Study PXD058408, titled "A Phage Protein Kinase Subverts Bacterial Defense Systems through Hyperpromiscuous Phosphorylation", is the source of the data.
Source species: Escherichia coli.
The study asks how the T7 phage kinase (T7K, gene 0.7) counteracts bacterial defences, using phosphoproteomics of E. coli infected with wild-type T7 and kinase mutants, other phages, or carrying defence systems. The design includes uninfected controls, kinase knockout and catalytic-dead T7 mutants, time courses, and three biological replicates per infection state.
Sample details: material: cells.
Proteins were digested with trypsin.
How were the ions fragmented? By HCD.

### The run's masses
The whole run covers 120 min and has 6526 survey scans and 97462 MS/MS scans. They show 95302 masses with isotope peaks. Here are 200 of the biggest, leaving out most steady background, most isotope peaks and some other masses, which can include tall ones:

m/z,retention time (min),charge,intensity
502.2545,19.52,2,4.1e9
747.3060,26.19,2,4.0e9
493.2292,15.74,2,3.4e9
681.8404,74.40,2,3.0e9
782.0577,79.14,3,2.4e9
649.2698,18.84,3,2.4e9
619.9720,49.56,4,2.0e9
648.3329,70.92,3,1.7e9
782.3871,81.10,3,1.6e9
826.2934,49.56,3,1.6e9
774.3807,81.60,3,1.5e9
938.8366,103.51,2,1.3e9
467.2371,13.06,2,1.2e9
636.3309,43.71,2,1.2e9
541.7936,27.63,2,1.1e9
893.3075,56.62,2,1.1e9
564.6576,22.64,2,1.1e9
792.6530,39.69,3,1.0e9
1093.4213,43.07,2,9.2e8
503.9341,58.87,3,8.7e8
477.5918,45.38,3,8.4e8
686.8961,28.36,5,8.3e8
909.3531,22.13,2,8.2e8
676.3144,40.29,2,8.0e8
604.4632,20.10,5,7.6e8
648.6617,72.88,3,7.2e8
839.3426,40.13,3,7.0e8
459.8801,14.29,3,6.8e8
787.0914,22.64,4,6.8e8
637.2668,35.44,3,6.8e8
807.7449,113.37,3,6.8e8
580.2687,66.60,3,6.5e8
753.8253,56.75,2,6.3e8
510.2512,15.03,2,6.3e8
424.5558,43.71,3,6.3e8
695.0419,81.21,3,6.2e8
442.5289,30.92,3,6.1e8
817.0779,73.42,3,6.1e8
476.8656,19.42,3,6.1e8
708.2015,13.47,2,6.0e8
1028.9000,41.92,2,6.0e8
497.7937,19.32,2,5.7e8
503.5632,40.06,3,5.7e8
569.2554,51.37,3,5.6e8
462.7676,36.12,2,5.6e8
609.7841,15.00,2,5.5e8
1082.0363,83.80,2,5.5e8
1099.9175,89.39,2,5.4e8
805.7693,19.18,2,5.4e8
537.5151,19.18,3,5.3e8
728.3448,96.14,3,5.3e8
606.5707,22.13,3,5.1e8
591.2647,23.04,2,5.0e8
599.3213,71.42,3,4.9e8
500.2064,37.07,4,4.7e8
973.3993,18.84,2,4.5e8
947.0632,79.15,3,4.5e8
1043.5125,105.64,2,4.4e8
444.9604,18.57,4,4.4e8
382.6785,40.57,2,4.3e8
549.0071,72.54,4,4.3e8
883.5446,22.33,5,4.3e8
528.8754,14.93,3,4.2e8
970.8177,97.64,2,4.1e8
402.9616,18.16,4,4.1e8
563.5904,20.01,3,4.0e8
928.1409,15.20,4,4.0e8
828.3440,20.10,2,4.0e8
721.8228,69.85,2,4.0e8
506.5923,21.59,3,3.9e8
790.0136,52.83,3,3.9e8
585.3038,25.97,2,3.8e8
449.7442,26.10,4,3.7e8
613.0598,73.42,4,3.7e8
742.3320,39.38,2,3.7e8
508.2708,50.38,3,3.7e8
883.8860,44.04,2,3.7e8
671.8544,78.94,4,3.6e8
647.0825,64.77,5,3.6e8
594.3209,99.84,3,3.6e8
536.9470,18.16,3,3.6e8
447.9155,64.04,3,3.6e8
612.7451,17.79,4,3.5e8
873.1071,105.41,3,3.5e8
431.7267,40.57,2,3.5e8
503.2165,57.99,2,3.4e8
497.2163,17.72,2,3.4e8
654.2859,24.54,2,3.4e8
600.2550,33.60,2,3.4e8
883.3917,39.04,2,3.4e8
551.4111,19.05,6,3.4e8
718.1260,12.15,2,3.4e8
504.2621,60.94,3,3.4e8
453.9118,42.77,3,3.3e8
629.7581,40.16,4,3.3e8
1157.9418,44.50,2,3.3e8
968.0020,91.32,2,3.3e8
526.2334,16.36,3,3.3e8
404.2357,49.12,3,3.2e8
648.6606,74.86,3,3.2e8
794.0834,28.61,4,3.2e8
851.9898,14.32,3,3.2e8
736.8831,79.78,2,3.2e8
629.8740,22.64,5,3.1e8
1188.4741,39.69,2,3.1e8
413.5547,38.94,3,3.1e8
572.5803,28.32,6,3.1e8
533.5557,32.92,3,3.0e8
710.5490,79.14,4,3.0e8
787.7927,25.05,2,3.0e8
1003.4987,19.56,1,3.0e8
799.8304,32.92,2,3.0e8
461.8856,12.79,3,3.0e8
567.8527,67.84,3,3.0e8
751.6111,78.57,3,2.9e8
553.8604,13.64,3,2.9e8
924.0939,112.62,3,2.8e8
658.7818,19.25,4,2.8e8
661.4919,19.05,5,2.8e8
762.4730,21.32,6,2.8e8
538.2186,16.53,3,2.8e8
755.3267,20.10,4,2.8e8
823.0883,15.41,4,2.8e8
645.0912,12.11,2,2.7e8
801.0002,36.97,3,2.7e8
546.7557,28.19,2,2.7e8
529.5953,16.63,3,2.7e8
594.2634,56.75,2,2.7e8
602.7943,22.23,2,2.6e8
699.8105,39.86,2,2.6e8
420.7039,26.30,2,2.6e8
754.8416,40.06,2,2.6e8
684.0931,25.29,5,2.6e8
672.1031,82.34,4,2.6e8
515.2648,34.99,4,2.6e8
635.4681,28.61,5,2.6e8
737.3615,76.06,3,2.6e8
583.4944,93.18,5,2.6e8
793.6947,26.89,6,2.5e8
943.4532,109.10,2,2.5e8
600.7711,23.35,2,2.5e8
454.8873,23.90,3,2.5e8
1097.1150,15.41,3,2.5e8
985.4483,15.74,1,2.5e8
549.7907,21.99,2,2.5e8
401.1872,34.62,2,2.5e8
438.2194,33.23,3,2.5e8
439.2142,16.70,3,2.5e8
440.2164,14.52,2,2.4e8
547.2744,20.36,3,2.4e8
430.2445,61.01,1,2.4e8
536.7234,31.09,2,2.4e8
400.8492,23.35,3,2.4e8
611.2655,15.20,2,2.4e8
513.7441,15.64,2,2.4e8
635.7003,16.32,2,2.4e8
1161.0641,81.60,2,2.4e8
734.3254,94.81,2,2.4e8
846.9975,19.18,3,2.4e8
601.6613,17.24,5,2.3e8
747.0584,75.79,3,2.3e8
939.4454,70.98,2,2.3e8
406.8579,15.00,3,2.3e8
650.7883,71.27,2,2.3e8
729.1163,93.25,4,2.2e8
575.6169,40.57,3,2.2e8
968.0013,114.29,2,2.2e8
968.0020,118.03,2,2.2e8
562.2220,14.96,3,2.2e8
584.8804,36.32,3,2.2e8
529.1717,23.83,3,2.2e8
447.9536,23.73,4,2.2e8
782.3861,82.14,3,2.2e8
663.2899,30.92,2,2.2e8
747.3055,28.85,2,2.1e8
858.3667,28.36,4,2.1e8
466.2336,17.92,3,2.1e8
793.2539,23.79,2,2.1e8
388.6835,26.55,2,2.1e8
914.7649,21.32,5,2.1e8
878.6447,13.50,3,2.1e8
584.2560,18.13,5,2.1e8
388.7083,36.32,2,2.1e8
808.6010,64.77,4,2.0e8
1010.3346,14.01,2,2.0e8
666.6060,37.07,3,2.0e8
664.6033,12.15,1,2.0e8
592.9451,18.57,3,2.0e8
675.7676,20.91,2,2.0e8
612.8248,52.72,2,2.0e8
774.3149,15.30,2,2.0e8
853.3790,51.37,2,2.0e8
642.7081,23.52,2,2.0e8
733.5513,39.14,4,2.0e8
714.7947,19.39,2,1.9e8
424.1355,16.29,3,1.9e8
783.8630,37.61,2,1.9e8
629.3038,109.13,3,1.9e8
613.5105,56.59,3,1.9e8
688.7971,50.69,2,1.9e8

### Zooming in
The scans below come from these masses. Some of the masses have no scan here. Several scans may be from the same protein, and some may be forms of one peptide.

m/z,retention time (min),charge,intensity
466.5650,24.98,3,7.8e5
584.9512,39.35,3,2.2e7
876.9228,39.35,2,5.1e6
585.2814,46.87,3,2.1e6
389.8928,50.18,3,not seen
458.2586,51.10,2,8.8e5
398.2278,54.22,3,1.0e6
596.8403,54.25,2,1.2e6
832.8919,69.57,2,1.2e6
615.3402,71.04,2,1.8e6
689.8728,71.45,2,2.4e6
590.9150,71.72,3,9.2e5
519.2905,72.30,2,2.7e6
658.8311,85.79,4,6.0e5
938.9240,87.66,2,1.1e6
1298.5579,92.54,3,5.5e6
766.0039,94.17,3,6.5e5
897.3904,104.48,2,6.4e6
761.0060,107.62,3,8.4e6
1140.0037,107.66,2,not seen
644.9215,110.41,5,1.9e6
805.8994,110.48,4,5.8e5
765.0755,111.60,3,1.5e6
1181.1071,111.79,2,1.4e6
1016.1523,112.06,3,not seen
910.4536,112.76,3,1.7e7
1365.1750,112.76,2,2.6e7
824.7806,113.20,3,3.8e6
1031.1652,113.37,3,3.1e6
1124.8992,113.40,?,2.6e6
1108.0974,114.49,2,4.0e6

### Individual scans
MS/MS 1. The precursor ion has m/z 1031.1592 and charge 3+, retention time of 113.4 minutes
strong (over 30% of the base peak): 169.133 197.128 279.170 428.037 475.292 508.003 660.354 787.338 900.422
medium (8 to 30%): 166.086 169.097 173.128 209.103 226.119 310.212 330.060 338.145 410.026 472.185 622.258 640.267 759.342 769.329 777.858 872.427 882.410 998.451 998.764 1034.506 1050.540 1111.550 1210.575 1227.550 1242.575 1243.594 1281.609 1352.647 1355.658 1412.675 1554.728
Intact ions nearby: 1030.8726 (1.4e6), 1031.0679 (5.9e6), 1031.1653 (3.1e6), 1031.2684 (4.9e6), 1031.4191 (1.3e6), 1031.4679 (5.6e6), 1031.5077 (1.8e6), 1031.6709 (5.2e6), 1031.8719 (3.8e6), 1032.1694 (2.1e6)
Match: HSTGGVGDVTSLMLGPMVAAC[Carbamidomethyl]GGYIPMISGR
Assignment confidence: 90%
Other possibilities: -
Protein: Thymidine phosphorylase (deoA, P07650)
Annotation: 660.354 = y6; 1050.540 = y10; 1210.575 = y11; 1281.609 = y12; 1352.647 = y13; 998.451 = b11; 1111.550 = b12; 1242.575 = b13; 1355.658 = b14; 1412.675 = b15

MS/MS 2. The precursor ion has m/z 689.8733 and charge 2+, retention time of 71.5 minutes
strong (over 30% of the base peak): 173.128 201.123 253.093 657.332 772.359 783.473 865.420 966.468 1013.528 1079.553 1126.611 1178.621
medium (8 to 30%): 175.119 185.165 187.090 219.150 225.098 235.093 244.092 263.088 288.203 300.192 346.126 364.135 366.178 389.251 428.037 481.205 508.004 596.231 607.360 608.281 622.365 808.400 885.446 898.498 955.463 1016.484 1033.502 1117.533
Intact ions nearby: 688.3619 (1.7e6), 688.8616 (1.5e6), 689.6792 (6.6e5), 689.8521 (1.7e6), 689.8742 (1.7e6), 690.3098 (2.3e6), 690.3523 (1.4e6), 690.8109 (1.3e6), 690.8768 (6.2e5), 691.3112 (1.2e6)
Match: TVVLTGSLSQMSR
Assignment confidence: 99%
Other possibilities: -
Protein: DNA ligase (ligA, Q8XBL5)
Annotation: 175.119 = y1; 608.281 = y5; 808.400 = y7; 865.420 = y8; 966.468 = y9; 1079.553 = y10; 1178.621 = y11; 201.123 = b2; 300.192 = b3; 173.128 = a2
Probable co-eluting peptide: MMTMLDPANAER (2+), giving 263.088 = b2; 364.135 = b3; 657.332 = y6; 772.359 = y7; 885.446 = y8; 1016.484 = y9; 1117.533 = y10

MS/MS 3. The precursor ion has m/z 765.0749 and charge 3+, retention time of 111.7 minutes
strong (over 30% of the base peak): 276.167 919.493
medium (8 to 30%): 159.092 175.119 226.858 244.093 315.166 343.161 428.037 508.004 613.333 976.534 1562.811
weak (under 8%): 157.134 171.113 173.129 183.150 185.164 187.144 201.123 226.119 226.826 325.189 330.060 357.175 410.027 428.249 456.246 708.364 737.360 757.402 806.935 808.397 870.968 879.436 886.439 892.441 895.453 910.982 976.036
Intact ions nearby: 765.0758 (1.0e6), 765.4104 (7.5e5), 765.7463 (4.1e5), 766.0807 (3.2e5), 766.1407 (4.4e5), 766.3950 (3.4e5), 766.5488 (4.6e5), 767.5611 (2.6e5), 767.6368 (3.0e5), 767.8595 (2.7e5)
Match: AGDVIPQVVNVVLSERPEDTR
Assignment confidence: 90%
Other possibilities: -
Protein: DNA ligase (ligA, Q8XBL5)
Annotation: 175.119 = y1; 276.167 = y2; 757.402 = y13(2+); 806.935 = y14(2+); 870.968 = y15(2+); 919.493 = y16(2+); 976.036 = y17(2+); 244.093 = b3; 343.161 = b4; 456.246 = b5; 910.982 = y16-NH3(2+); 315.166 = a4; 428.249 = a5; 173.129 = internal LS-CO; 201.123 = internal LS; 226.119 = internal PQ; 325.189 = internal PQV; 976.534 = y17(2+) M+1

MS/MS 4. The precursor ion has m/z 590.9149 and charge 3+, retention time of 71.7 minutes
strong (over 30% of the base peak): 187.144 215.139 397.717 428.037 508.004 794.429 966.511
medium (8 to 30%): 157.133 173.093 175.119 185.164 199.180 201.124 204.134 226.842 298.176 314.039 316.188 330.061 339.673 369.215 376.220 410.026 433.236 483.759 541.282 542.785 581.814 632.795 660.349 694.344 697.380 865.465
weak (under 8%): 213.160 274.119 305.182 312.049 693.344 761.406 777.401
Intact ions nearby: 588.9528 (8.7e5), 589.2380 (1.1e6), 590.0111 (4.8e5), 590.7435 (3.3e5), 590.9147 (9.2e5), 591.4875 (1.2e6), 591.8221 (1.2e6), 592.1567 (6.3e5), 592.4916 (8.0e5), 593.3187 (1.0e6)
Match: unidentified

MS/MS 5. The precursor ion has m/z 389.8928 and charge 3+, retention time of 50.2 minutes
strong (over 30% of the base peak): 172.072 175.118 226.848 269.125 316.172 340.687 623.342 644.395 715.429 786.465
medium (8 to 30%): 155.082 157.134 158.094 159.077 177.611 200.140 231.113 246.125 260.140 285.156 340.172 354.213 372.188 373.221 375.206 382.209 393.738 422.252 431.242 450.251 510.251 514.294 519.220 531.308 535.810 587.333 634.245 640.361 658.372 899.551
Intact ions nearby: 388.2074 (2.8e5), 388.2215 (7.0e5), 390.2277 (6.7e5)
Match: PGNIAAIRPMK
Assignment confidence: 99%
Other possibilities: -
Protein: Cell shape-determining protein MreB (mreB, P0A9X4)
Annotation: 375.206 = y3; 531.308 = y4; 644.395 = y5; 715.429 = y6; 786.465 = y7; 393.738 = y7(2+); 899.551 = y8; 535.810 = y10(2+); 155.082 = b2; 269.125 = b3; 382.209 = b4; 354.213 = a4; 285.156 = internal GNI

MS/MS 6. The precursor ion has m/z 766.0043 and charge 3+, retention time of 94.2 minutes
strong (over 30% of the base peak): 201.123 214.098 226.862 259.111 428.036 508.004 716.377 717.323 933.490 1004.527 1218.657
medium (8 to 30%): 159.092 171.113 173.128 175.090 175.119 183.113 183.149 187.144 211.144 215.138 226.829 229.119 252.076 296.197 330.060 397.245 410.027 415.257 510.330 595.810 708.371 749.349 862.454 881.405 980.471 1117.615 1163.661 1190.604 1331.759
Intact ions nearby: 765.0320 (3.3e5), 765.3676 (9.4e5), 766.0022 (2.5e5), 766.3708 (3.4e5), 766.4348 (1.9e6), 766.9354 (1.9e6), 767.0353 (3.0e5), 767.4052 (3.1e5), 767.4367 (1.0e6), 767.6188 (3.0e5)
Match: ADDNQDC[Carbamidomethyl]C[Carbamidomethyl]M[Oxidation]VRGSRPRWR isolated at M+1
Assignment confidence: 15%
Other possibilities: AMSNMTYNNVFDHAYEM[Oxidation]LK isolated at M+1, probability 10%; AMSNM[Oxidation]TYNNVFDHAYEMLK isolated at M+1, probability 5%
Annotation, taking the likeliest candidate: 175.119 = y1; 159.092 = imm(W)

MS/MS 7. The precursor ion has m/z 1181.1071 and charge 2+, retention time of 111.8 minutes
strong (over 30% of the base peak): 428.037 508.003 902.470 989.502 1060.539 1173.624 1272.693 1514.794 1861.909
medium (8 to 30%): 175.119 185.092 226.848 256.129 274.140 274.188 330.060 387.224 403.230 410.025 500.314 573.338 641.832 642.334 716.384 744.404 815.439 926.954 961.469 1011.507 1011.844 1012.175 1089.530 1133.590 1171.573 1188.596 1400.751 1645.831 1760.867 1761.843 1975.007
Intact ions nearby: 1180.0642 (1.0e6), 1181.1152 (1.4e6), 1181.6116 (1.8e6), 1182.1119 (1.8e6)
Match: TTALLTDMNQVLASSAGNAVEVR
Assignment confidence: 99%
Other possibilities: -
Protein: Thymidine phosphorylase (deoA, P07650)
Annotation: 175.119 = y1; 274.188 = y2; 403.230 = y3; 573.338 = y5; 744.404 = y7; 815.439 = y8; 902.470 = y9; 989.502 = y10; 1060.539 = y11; 1173.624 = y12; 1272.693 = y13; 1400.751 = y14; 1514.794 = y15; 1645.831 = y16; 1760.867 = y17; 1861.909 = y18; 1975.007 = y19; 274.140 = b3; 387.224 = b4; 500.314 = b5; 716.384 = b7; 961.469 = b9; 1089.530 = b10; 1188.596 = b11; 185.092 = b2-H2O; 256.129 = b3-H2O; 1171.573 = b11-NH3

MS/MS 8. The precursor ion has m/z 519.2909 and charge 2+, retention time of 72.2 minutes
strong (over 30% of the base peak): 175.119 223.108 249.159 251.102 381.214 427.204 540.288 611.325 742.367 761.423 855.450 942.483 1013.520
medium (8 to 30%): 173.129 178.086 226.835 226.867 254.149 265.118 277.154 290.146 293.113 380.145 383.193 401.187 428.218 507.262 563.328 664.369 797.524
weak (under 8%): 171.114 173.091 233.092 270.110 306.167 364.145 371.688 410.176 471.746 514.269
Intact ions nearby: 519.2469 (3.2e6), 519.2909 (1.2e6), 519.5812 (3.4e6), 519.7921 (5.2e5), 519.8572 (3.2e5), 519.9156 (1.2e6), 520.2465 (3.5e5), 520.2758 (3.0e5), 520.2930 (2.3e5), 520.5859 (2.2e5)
Match: YLPTAMLTK
Assignment confidence: 90%
Other possibilities: -
Protein: Thymidine phosphorylase (deoA, P07650)
Annotation: 664.369 = y6; 761.423 = y7; 381.214 = y7(2+); 277.154 = b2; 249.159 = a2; 401.187 = internal PTAM; 514.269 = internal PTAML
Probable co-eluting peptide: YSYEASLMALHDR (3+), giving 175.119 = y1; 251.102 = b2; 290.146 = y2; 427.204 = y3; 540.288 = y4; 611.325 = y5; 742.367 = y6; 855.450 = y7; 942.483 = y8; 1013.520 = y9

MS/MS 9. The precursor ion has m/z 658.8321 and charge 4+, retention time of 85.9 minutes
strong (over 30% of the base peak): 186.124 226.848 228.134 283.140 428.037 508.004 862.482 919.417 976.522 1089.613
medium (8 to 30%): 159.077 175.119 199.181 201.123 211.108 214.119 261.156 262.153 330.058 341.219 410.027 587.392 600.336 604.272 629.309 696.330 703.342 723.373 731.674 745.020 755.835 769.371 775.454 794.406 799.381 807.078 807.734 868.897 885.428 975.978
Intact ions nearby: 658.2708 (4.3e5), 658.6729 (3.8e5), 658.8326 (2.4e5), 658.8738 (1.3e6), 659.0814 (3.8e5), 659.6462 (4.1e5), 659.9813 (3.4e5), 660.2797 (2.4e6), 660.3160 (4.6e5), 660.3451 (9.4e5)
Match: NVLLGDNHGLDIDTLDKDVAHDSR
Assignment confidence: 70%
Other possibilities: -
Protein: Glycine dehydrogenase (decarboxylating) (gcvP, P33195), if the peptide is right
Annotation: 175.119 = y1; 262.153 = y2; 799.381 = y7; 885.428 = y16(2+); 731.674 = y20(3+); 769.371 = y21(3+); 807.078 = y22(3+); 214.119 = b2; 186.124 = a2

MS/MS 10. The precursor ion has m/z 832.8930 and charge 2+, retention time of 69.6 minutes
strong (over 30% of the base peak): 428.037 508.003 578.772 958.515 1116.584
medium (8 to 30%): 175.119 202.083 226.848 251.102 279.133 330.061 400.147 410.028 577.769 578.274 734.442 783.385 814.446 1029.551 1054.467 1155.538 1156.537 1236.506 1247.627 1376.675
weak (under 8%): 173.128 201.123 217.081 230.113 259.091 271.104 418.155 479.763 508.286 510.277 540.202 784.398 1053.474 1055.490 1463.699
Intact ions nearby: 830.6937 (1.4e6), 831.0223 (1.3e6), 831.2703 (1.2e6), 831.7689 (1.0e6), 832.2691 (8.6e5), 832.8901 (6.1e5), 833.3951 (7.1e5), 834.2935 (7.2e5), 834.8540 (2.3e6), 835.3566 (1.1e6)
Match: NSSEMSAPQMQSVLR
Assignment confidence: 99%
Other possibilities: -
Protein: Galactitol 1-phosphate 5-dehydrogenase (gatD, P0A9S4)
Annotation: 175.119 = y1; 958.515 = y8; 479.763 = y8(2+); 1029.551 = y9; 1116.584 = y10; 1247.627 = y11; 1376.675 = y12; 1463.699 = y13; 202.083 = b2; 418.155 = b4; 271.104 = b3-H2O; 400.147 = b4-H2O

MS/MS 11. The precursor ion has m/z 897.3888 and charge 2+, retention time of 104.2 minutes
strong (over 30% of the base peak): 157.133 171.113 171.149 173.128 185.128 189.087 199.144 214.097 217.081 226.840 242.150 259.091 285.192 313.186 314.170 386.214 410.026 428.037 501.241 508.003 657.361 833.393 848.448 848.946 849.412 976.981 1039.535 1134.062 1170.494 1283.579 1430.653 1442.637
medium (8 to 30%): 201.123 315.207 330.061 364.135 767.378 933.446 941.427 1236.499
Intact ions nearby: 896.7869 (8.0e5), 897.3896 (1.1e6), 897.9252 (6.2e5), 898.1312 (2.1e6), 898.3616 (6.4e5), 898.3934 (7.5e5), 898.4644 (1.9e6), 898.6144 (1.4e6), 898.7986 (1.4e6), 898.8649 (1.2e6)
Match: ALEMIDMHGGDLFSEE
Assignment confidence: 90%
Other possibilities: -
Protein: Cell shape-determining protein MreB (mreB, P0A9X4)
Annotation: 364.135 = y3; 1236.499 = y11; 185.128 = b2; 314.170 = b3; 941.427 = b8; 1170.494 = b11; 1283.579 = b12; 1430.653 = b13; 259.091 = y2-H2O; 157.133 = a2

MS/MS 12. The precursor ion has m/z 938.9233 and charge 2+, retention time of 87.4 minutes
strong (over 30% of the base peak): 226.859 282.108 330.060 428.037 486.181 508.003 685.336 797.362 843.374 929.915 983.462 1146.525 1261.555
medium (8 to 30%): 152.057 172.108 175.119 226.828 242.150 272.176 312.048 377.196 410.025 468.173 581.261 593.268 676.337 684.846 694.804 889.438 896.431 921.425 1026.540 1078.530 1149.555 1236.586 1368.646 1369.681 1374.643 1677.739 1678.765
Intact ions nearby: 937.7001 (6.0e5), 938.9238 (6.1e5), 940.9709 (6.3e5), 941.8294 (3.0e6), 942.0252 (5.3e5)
Match: QASDTIDYSVGFTDMAR
Assignment confidence: 99%
Other possibilities: -
Protein: Thymidine phosphorylase (deoA, P07650)
Annotation: 175.119 = y1; 377.196 = y3; 593.268 = y5; 797.362 = y7; 896.431 = y8; 983.462 = y9; 1146.525 = y10; 1261.555 = y11; 1374.643 = y12; 1677.739 = y15; 486.181 = b5-NH3; 172.108 = a2; 929.915 = precursor-H2O(2+)

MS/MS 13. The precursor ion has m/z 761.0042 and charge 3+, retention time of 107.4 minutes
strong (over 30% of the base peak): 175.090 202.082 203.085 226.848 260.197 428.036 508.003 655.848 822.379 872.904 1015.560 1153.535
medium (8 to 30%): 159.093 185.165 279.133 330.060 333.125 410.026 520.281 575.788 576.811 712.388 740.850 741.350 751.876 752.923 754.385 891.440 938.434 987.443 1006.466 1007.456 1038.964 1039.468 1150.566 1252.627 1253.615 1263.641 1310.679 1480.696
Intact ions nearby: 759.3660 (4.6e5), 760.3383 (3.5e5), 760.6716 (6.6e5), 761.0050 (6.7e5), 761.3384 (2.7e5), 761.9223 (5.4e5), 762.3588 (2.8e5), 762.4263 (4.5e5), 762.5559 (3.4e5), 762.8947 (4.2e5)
Match: AMSNMTYNNVFDHAYEMLK isolated at M+2
Assignment confidence: 98%
Other possibilities: -
Annotation: 260.197 = y2; 520.281 = y4; 754.385 = y6; 891.440 = y7; 1006.466 = y8; 1153.535 = y9; 1480.696 = y12; 740.850 = y12(2+); 822.379 = y13(2+); 872.904 = y14(2+); 938.434 = y15(2+); 1038.964 = y17(2+); 203.085 = b2; 175.090 = a2; 202.082 = internal SN; 333.125 = internal MSN; 741.350 = y12(2+) M+1; 1039.468 = y17(2+) M+1

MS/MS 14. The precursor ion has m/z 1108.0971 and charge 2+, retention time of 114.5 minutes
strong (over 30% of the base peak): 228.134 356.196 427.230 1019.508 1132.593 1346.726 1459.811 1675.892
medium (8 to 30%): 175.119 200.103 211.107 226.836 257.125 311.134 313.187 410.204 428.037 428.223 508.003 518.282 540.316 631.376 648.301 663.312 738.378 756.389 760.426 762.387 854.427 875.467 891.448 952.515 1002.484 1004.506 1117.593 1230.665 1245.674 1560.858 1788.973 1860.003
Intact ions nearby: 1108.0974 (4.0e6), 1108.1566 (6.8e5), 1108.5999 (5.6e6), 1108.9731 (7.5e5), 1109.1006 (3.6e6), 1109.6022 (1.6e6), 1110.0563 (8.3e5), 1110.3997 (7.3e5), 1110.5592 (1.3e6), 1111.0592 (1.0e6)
Match: VQQAIDTITLLQMEIEELK
Assignment confidence: 99%
Other possibilities: -
Protein: Cell division protein ZapB (zapB, P0AF38)
Annotation: 518.282 = y4; 891.448 = y7; 1019.508 = y8; 1132.593 = y9; 1245.674 = y10; 1346.726 = y11; 1459.811 = y12; 1560.858 = y13; 1675.892 = y14; 1788.973 = y15; 1860.003 = y16; 228.134 = b2; 356.196 = b3; 427.230 = b4; 540.316 = b5; 756.389 = b7; 1002.484 = y8-NH3; 211.107 = b2-NH3; 410.204 = b4-NH3; 738.378 = b7-H2O; 952.515 = b9-H2O; 200.103 = internal QA; 257.125 = internal QQ; 313.187 = internal QAI

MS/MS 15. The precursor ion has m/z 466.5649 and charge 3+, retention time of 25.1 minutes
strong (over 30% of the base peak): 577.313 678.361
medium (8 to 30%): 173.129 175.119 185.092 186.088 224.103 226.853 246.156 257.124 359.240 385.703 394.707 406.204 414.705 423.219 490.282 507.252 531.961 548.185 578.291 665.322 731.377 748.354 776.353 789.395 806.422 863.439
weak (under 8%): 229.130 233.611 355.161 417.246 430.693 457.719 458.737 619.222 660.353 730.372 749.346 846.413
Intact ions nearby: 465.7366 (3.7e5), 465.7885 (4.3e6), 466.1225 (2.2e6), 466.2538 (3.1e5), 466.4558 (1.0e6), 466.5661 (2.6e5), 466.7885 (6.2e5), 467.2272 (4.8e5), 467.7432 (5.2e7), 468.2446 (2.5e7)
Match: RDGHALSDEEIR
Assignment confidence: 90%
Other possibilities: -
Protein: Thymidine phosphorylase (deoA, P07650)
Annotation: 175.119 = y1; 417.246 = y3; 748.354 = y6; 233.611 = b4(2+)

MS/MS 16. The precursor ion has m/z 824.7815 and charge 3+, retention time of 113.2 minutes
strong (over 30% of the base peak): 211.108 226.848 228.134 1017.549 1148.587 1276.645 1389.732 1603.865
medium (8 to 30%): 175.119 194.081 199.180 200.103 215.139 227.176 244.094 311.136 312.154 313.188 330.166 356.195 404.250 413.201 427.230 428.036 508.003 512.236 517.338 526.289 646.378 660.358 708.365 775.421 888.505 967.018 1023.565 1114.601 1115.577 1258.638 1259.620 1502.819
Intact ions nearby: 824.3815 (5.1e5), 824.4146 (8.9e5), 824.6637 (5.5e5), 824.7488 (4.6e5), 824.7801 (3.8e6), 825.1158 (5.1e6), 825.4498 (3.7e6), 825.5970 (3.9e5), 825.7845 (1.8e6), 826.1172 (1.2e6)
Compared with scan 14, this peptide measures about 257.14 Da heavier. Recurring here: that scan's b2, b3 and b4. Moved by the same mass: scan 14's y4 to 775.421 (y6 here), y7 to 1148.587 (y9 here), y8 to 1276.645 (y10 here), y9 to 1389.732 (y11 here), y10 to 1502.819 (y12 here).
Match: VQQAIDTITLLQMEIEELKEK
Assignment confidence: 99%
Other possibilities: -
Protein: Cell division protein ZapB (zapB, P0AF38)
Annotation: 404.250 = y3; 517.338 = y4; 646.378 = y5; 775.421 = y6; 888.505 = y7; 1017.549 = y8; 1148.587 = y9; 1276.645 = y10; 1389.732 = y11; 1502.819 = y12; 1603.865 = y13; 967.018 = y16(2+); 1023.565 = y17(2+); 228.134 = b2; 356.195 = b3; 427.230 = b4; 1258.638 = y10-H2O; 1259.620 = y10-NH3; 1114.601 = y19-NH3(2+); 211.108 = b2-NH3; 199.180 = internal LL-CO; 200.103 = internal QA; 215.139 = internal TI; 227.176 = internal LL; 312.154 = internal IDT-H2O; 313.188 = internal QAI; 330.166 = internal IDT

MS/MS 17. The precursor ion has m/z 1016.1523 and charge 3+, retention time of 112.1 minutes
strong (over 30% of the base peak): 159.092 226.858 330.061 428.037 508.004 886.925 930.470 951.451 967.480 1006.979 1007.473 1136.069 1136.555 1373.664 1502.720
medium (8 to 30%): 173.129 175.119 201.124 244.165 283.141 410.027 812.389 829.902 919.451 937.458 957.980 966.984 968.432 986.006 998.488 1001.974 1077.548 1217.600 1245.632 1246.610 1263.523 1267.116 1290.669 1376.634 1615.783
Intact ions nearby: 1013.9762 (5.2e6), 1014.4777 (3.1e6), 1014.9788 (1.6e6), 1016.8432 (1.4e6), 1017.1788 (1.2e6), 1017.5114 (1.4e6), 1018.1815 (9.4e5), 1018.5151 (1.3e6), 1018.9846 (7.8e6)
Match: IC[Carbamidomethyl]DC[Carbamidomethyl]VAVISNGELIEQDTVSEVFSHPK
Assignment confidence: 90%
Other possibilities: -
Protein: Methionine import ATP-binding protein MetN (metN, P63356)
Annotation: 244.165 = y2; 930.470 = y8; 1245.632 = y11; 1373.664 = y12; 1502.720 = y13; 1615.783 = y14; 957.980 = y17(2+)

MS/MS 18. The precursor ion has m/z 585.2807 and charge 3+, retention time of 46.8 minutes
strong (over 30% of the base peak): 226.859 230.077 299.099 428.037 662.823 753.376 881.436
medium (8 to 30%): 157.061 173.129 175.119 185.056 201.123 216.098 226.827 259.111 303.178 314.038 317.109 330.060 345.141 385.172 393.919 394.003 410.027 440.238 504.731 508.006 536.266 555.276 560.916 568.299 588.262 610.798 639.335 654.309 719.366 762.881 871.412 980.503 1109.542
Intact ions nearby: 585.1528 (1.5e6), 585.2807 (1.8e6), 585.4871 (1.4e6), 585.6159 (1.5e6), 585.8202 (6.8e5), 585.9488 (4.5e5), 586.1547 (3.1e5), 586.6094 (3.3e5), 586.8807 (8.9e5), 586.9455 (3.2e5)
Match: N[Deamidated]NSLSQEVQNAQHQR
Assignment confidence: 50%
Other possibilities: NN[Deamidated]SLSQEVQNAQHQR, probability 50%
Protein: Cell division protein ZapB (zapB, P0AF38)
Annotation, taking the likeliest candidate: 175.119 = y1; 303.178 = y2; 440.238 = y3; 568.299 = y4; 639.335 = y5; 753.376 = y6; 881.436 = y7; 980.503 = y8; 1109.542 = y9; 555.276 = y9(2+); 662.823 = y11(2+); 719.366 = y12(2+); 762.881 = y13(2+); 230.077 = b2; 317.109 = b3; 610.798 = y10-NH3(2+); 654.309 = y11-NH3(2+); 299.099 = b3-H2O; 173.129 = internal SL-CO; 201.123 = internal SL; 216.098 = internal SQ; 345.141 = internal SQE

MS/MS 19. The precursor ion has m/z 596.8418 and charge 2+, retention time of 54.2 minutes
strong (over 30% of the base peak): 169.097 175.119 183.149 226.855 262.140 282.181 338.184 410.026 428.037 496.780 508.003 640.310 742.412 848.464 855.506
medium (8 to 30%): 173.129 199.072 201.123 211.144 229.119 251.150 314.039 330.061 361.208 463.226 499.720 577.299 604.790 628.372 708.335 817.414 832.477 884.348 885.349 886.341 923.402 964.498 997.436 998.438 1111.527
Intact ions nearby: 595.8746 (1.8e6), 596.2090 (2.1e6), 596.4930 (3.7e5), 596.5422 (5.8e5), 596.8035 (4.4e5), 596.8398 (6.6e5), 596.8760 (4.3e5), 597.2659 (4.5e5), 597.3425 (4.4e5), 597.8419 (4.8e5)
Match: SLHLNGPIVDK
Assignment confidence: 99%
Other possibilities: -
Protein: Thymidine phosphorylase (deoA, P07650)
Annotation: 262.140 = y2; 361.208 = y3; 628.372 = y6; 742.412 = y7; 855.506 = y8; 496.780 = y9(2+); 201.123 = b2; 338.184 = b3; 832.477 = b8; 173.129 = a2

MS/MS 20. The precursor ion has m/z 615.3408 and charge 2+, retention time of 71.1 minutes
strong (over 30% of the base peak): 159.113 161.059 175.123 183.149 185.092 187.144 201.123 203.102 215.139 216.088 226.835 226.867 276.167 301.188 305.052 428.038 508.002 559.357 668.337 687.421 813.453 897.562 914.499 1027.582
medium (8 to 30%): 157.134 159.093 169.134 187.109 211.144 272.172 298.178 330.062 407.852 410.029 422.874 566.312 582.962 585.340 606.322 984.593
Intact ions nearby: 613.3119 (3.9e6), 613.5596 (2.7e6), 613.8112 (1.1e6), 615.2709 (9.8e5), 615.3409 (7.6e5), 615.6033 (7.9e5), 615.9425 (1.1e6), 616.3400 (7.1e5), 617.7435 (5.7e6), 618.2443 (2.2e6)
Match: TTLTDLTHSLK
Assignment confidence: 90%
Other possibilities: -
Protein: Sensor protein PhoQ (phoQ, Q8X739)
Annotation: 585.340 = y5; 813.453 = y7; 914.499 = y8; 1027.582 = y9; 203.102 = b2; 185.092 = b2-H2O; 298.178 = b3-H2O

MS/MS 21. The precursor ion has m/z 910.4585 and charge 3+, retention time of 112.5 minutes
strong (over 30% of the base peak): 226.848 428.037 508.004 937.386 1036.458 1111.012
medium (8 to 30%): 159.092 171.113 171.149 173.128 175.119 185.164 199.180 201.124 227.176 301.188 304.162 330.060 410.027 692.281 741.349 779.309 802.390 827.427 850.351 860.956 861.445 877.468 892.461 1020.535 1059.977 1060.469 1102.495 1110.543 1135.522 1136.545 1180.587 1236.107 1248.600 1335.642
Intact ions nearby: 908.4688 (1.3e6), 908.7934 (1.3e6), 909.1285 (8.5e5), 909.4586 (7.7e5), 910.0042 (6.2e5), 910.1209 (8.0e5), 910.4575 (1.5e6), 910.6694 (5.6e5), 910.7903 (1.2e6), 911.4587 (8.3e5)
Match: SGLGC[Carbamidomethyl]DVIILDHISIVVSASGESDER isolated at M+1
Assignment confidence: 99%
Other possibilities: -
Annotation: 175.119 = y1; 304.162 = y2; 692.281 = y6; 779.309 = y7; 850.351 = y8; 937.386 = y9; 1036.458 = y10; 1135.522 = y11; 1248.600 = y12; 1335.642 = y13; 1020.535 = y19(2+); 1236.107 = y23(2+)

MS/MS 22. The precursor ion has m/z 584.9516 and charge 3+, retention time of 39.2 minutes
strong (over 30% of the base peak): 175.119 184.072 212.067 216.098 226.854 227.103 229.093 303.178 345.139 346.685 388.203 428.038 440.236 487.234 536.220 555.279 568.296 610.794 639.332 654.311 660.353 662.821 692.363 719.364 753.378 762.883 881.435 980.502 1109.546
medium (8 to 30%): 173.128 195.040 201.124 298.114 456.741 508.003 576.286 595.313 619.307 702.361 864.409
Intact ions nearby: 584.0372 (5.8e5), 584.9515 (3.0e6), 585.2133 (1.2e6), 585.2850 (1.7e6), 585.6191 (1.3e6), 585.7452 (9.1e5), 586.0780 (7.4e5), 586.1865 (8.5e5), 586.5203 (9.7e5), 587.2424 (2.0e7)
Match: NNSLSQEVQNAQHQR
Assignment confidence: 99%
Other possibilities: -
Protein: Cell division protein ZapB (zapB, P0AF38)
Annotation: 175.119 = y1; 303.178 = y2; 440.236 = y3; 568.296 = y4; 639.332 = y5; 753.378 = y6; 881.435 = y7; 980.502 = y8; 1109.546 = y9; 555.279 = y9(2+); 619.307 = y10(2+); 662.821 = y11(2+); 719.364 = y12(2+); 762.883 = y13(2+); 229.093 = b2; 864.409 = y7-NH3; 610.794 = y10-NH3(2+); 654.311 = y11-NH3(2+); 212.067 = b2-NH3; 298.114 = b3-H2O; 173.128 = internal SL-CO; 201.124 = internal SL; 216.098 = internal SQ; 345.139 = internal SQE

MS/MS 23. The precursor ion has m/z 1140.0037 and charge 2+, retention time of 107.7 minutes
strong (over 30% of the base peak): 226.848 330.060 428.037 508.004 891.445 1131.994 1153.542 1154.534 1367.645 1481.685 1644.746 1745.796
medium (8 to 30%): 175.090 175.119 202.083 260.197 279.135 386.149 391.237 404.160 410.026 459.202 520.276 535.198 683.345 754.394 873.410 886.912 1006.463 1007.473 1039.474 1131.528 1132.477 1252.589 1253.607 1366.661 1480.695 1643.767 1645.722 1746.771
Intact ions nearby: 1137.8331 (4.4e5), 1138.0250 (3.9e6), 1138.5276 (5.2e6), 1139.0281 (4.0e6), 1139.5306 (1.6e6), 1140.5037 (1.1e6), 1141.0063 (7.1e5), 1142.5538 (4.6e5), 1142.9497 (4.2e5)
Match: AMSNMTYNNVFDHAYEMLK
Assignment confidence: 99%
Other possibilities: -
Annotation: 260.197 = y2; 391.237 = y3; 520.276 = y4; 683.345 = y5; 754.394 = y6; 891.445 = y7; 1006.463 = y8; 1153.542 = y9; 1252.589 = y10; 1366.661 = y11; 1480.695 = y12; 1643.767 = y13; 404.160 = b4; 535.198 = b5; 386.149 = b4-H2O; 175.090 = a2; 1007.473 = y8 M+1

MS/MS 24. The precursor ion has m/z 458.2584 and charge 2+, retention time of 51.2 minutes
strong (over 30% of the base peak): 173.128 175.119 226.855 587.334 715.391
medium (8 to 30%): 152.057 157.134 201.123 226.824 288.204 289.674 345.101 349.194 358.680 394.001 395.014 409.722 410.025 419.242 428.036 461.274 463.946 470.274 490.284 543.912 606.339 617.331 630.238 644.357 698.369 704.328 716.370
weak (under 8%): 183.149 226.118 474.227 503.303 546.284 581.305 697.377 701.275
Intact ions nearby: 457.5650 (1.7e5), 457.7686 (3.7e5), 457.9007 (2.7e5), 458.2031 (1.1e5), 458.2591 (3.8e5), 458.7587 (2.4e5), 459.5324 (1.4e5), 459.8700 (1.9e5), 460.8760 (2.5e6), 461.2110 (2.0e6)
Match: SIQPAMLR
Assignment confidence: 99%
Other possibilities: -
Protein: Glycine dehydrogenase (decarboxylating) (gcvP, P33195)
Annotation: 175.119 = y1; 288.204 = y2; 419.242 = y3; 490.284 = y4; 587.334 = y5; 715.391 = y6; 201.123 = b2; 698.369 = y6-NH3; 173.128 = a2; 226.118 = internal QP

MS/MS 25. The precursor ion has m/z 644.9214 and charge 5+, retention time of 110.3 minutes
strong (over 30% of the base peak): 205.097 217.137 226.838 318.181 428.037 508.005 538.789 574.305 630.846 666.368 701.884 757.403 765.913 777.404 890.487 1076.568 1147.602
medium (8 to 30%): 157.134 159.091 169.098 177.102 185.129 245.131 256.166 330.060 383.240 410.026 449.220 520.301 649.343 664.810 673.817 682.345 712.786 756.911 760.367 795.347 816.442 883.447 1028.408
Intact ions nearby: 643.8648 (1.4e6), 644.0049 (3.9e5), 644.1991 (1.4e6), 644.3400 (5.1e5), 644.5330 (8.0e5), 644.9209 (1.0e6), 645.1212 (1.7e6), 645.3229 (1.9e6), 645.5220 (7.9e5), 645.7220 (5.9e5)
Match: FGIMLTEMHGTQQDTQAAIAWLQEHHVK
Assignment confidence: 99%
Other possibilities: -
Protein: Methionine import ATP-binding protein MetN (metN, P63356)
Annotation: 383.240 = y3; 520.301 = y4; 649.343 = y5; 777.404 = y6; 890.487 = y7; 1076.568 = y8; 538.789 = y8(2+); 1147.602 = y9; 574.305 = y9(2+); 630.846 = y10(2+); 666.368 = y11(2+); 701.884 = y12(2+); 765.913 = y13(2+); 816.442 = y14(2+); 205.097 = b2; 318.181 = b3; 449.220 = b4; 673.817 = b12(2+); 760.367 = y6-NH3; 756.911 = y13-H2O(2+); 757.403 = y13-NH3(2+); 664.810 = b12-H2O(2+); 177.102 = a2; 157.134 = internal AI-CO; 185.129 = internal AI; 217.137 = internal IM-CO; 245.131 = internal IM; 256.166 = internal AAI; 159.091 = imm(W)

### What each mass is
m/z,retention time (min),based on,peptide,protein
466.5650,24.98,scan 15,RDGHALSDEEIR,deoA
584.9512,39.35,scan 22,NNSLSQEVQNAQHQR,zapB
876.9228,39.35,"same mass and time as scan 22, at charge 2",NNSLSQEVQNAQHQR,zapB
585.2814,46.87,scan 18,N[Deamidated]NSLSQEVQNAQHQR (site uncertain),zapB
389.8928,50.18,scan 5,PGNIAAIRPMK,mreB
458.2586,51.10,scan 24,SIQPAMLR,gcvP
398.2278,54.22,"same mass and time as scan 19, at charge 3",SLHLNGPIVDK,deoA
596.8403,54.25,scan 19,SLHLNGPIVDK,deoA
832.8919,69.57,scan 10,NSSEMSAPQMQSVLR,gatD
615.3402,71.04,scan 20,TTLTDLTHSLK,phoQ
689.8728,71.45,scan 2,TVVLTGSLSQMSR,ligA
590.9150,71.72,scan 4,unknown,-
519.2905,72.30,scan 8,YLPTAMLTK,deoA
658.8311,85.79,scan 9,NVLLGDNHGLDIDTLDKDVAHDSR (uncertain),"gcvP, if the peptide is right"
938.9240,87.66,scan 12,QASDTIDYSVGFTDMAR,deoA
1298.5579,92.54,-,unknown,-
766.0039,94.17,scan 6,ADDNQDC[Carbamidomethyl]C[Carbamidomethyl]M[Oxidation]VRGSRPRWR isolated at M+1 (only a guess),-
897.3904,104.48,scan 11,ALEMIDMHGGDLFSEE,mreB
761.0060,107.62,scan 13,AMSNMTYNNVFDHAYEMLK isolated at M+2,-
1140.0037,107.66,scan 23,AMSNMTYNNVFDHAYEMLK,-
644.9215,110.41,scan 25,FGIMLTEMHGTQQDTQAAIAWLQEHHVK,metN
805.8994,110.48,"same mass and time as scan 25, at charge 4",FGIMLTEMHGTQQDTQAAIAWLQEHHVK,metN
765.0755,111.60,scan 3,AGDVIPQVVNVVLSERPEDTR,ligA
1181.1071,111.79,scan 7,TTALLTDMNQVLASSAGNAVEVR,deoA
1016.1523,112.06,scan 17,IC[Carbamidomethyl]DC[Carbamidomethyl]VAVISNGELIEQDTVSEVFSHPK,metN
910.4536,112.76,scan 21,SGLGC[Carbamidomethyl]DVIILDHISIVVSASGESDER isolated at M+1,-
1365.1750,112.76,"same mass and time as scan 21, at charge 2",SGLGC[Carbamidomethyl]DVIILDHISIVVSASGESDER isolated at M+1,-
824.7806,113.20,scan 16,VQQAIDTITLLQMEIEELKEK,zapB
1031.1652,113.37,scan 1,HSTGGVGDVTSLMLGPMVAAC[Carbamidomethyl]GGYIPMISGR,deoA
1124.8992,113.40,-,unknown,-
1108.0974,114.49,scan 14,VQQAIDTITLLQMEIEELK,zapB

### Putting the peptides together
- Scans 1, 7, 8, 12, 15 and 19: 6 peptides of Thymidine phosphorylase (deoA, P07650). These scans cover residues 12-23, 74-115, 235-257, 333-341 and 372-388 of its 440 residues.
- Scans 2 and 3: 2 peptides of DNA ligase (ligA, Q8XBL5). These scans cover residues 380-400 and 602-614 of its 671 residues.
- Scans 5 and 11: 2 peptides of Cell shape-determining protein MreB (mreB, P0A9X4). These scans cover residues 67-77 and 332-347 of its 347 residues.
- Scans 14, 16, 18 and 22: 3 peptides of Cell division protein ZapB (zapB, P0AF38). These scans cover residues 15-50 of its 81 residues.
- Scans 17 and 25: 2 peptides of Methionine import ATP-binding protein MetN (metN, P63356). These scans cover residues 207-233 and 309-336 of its 343 residues.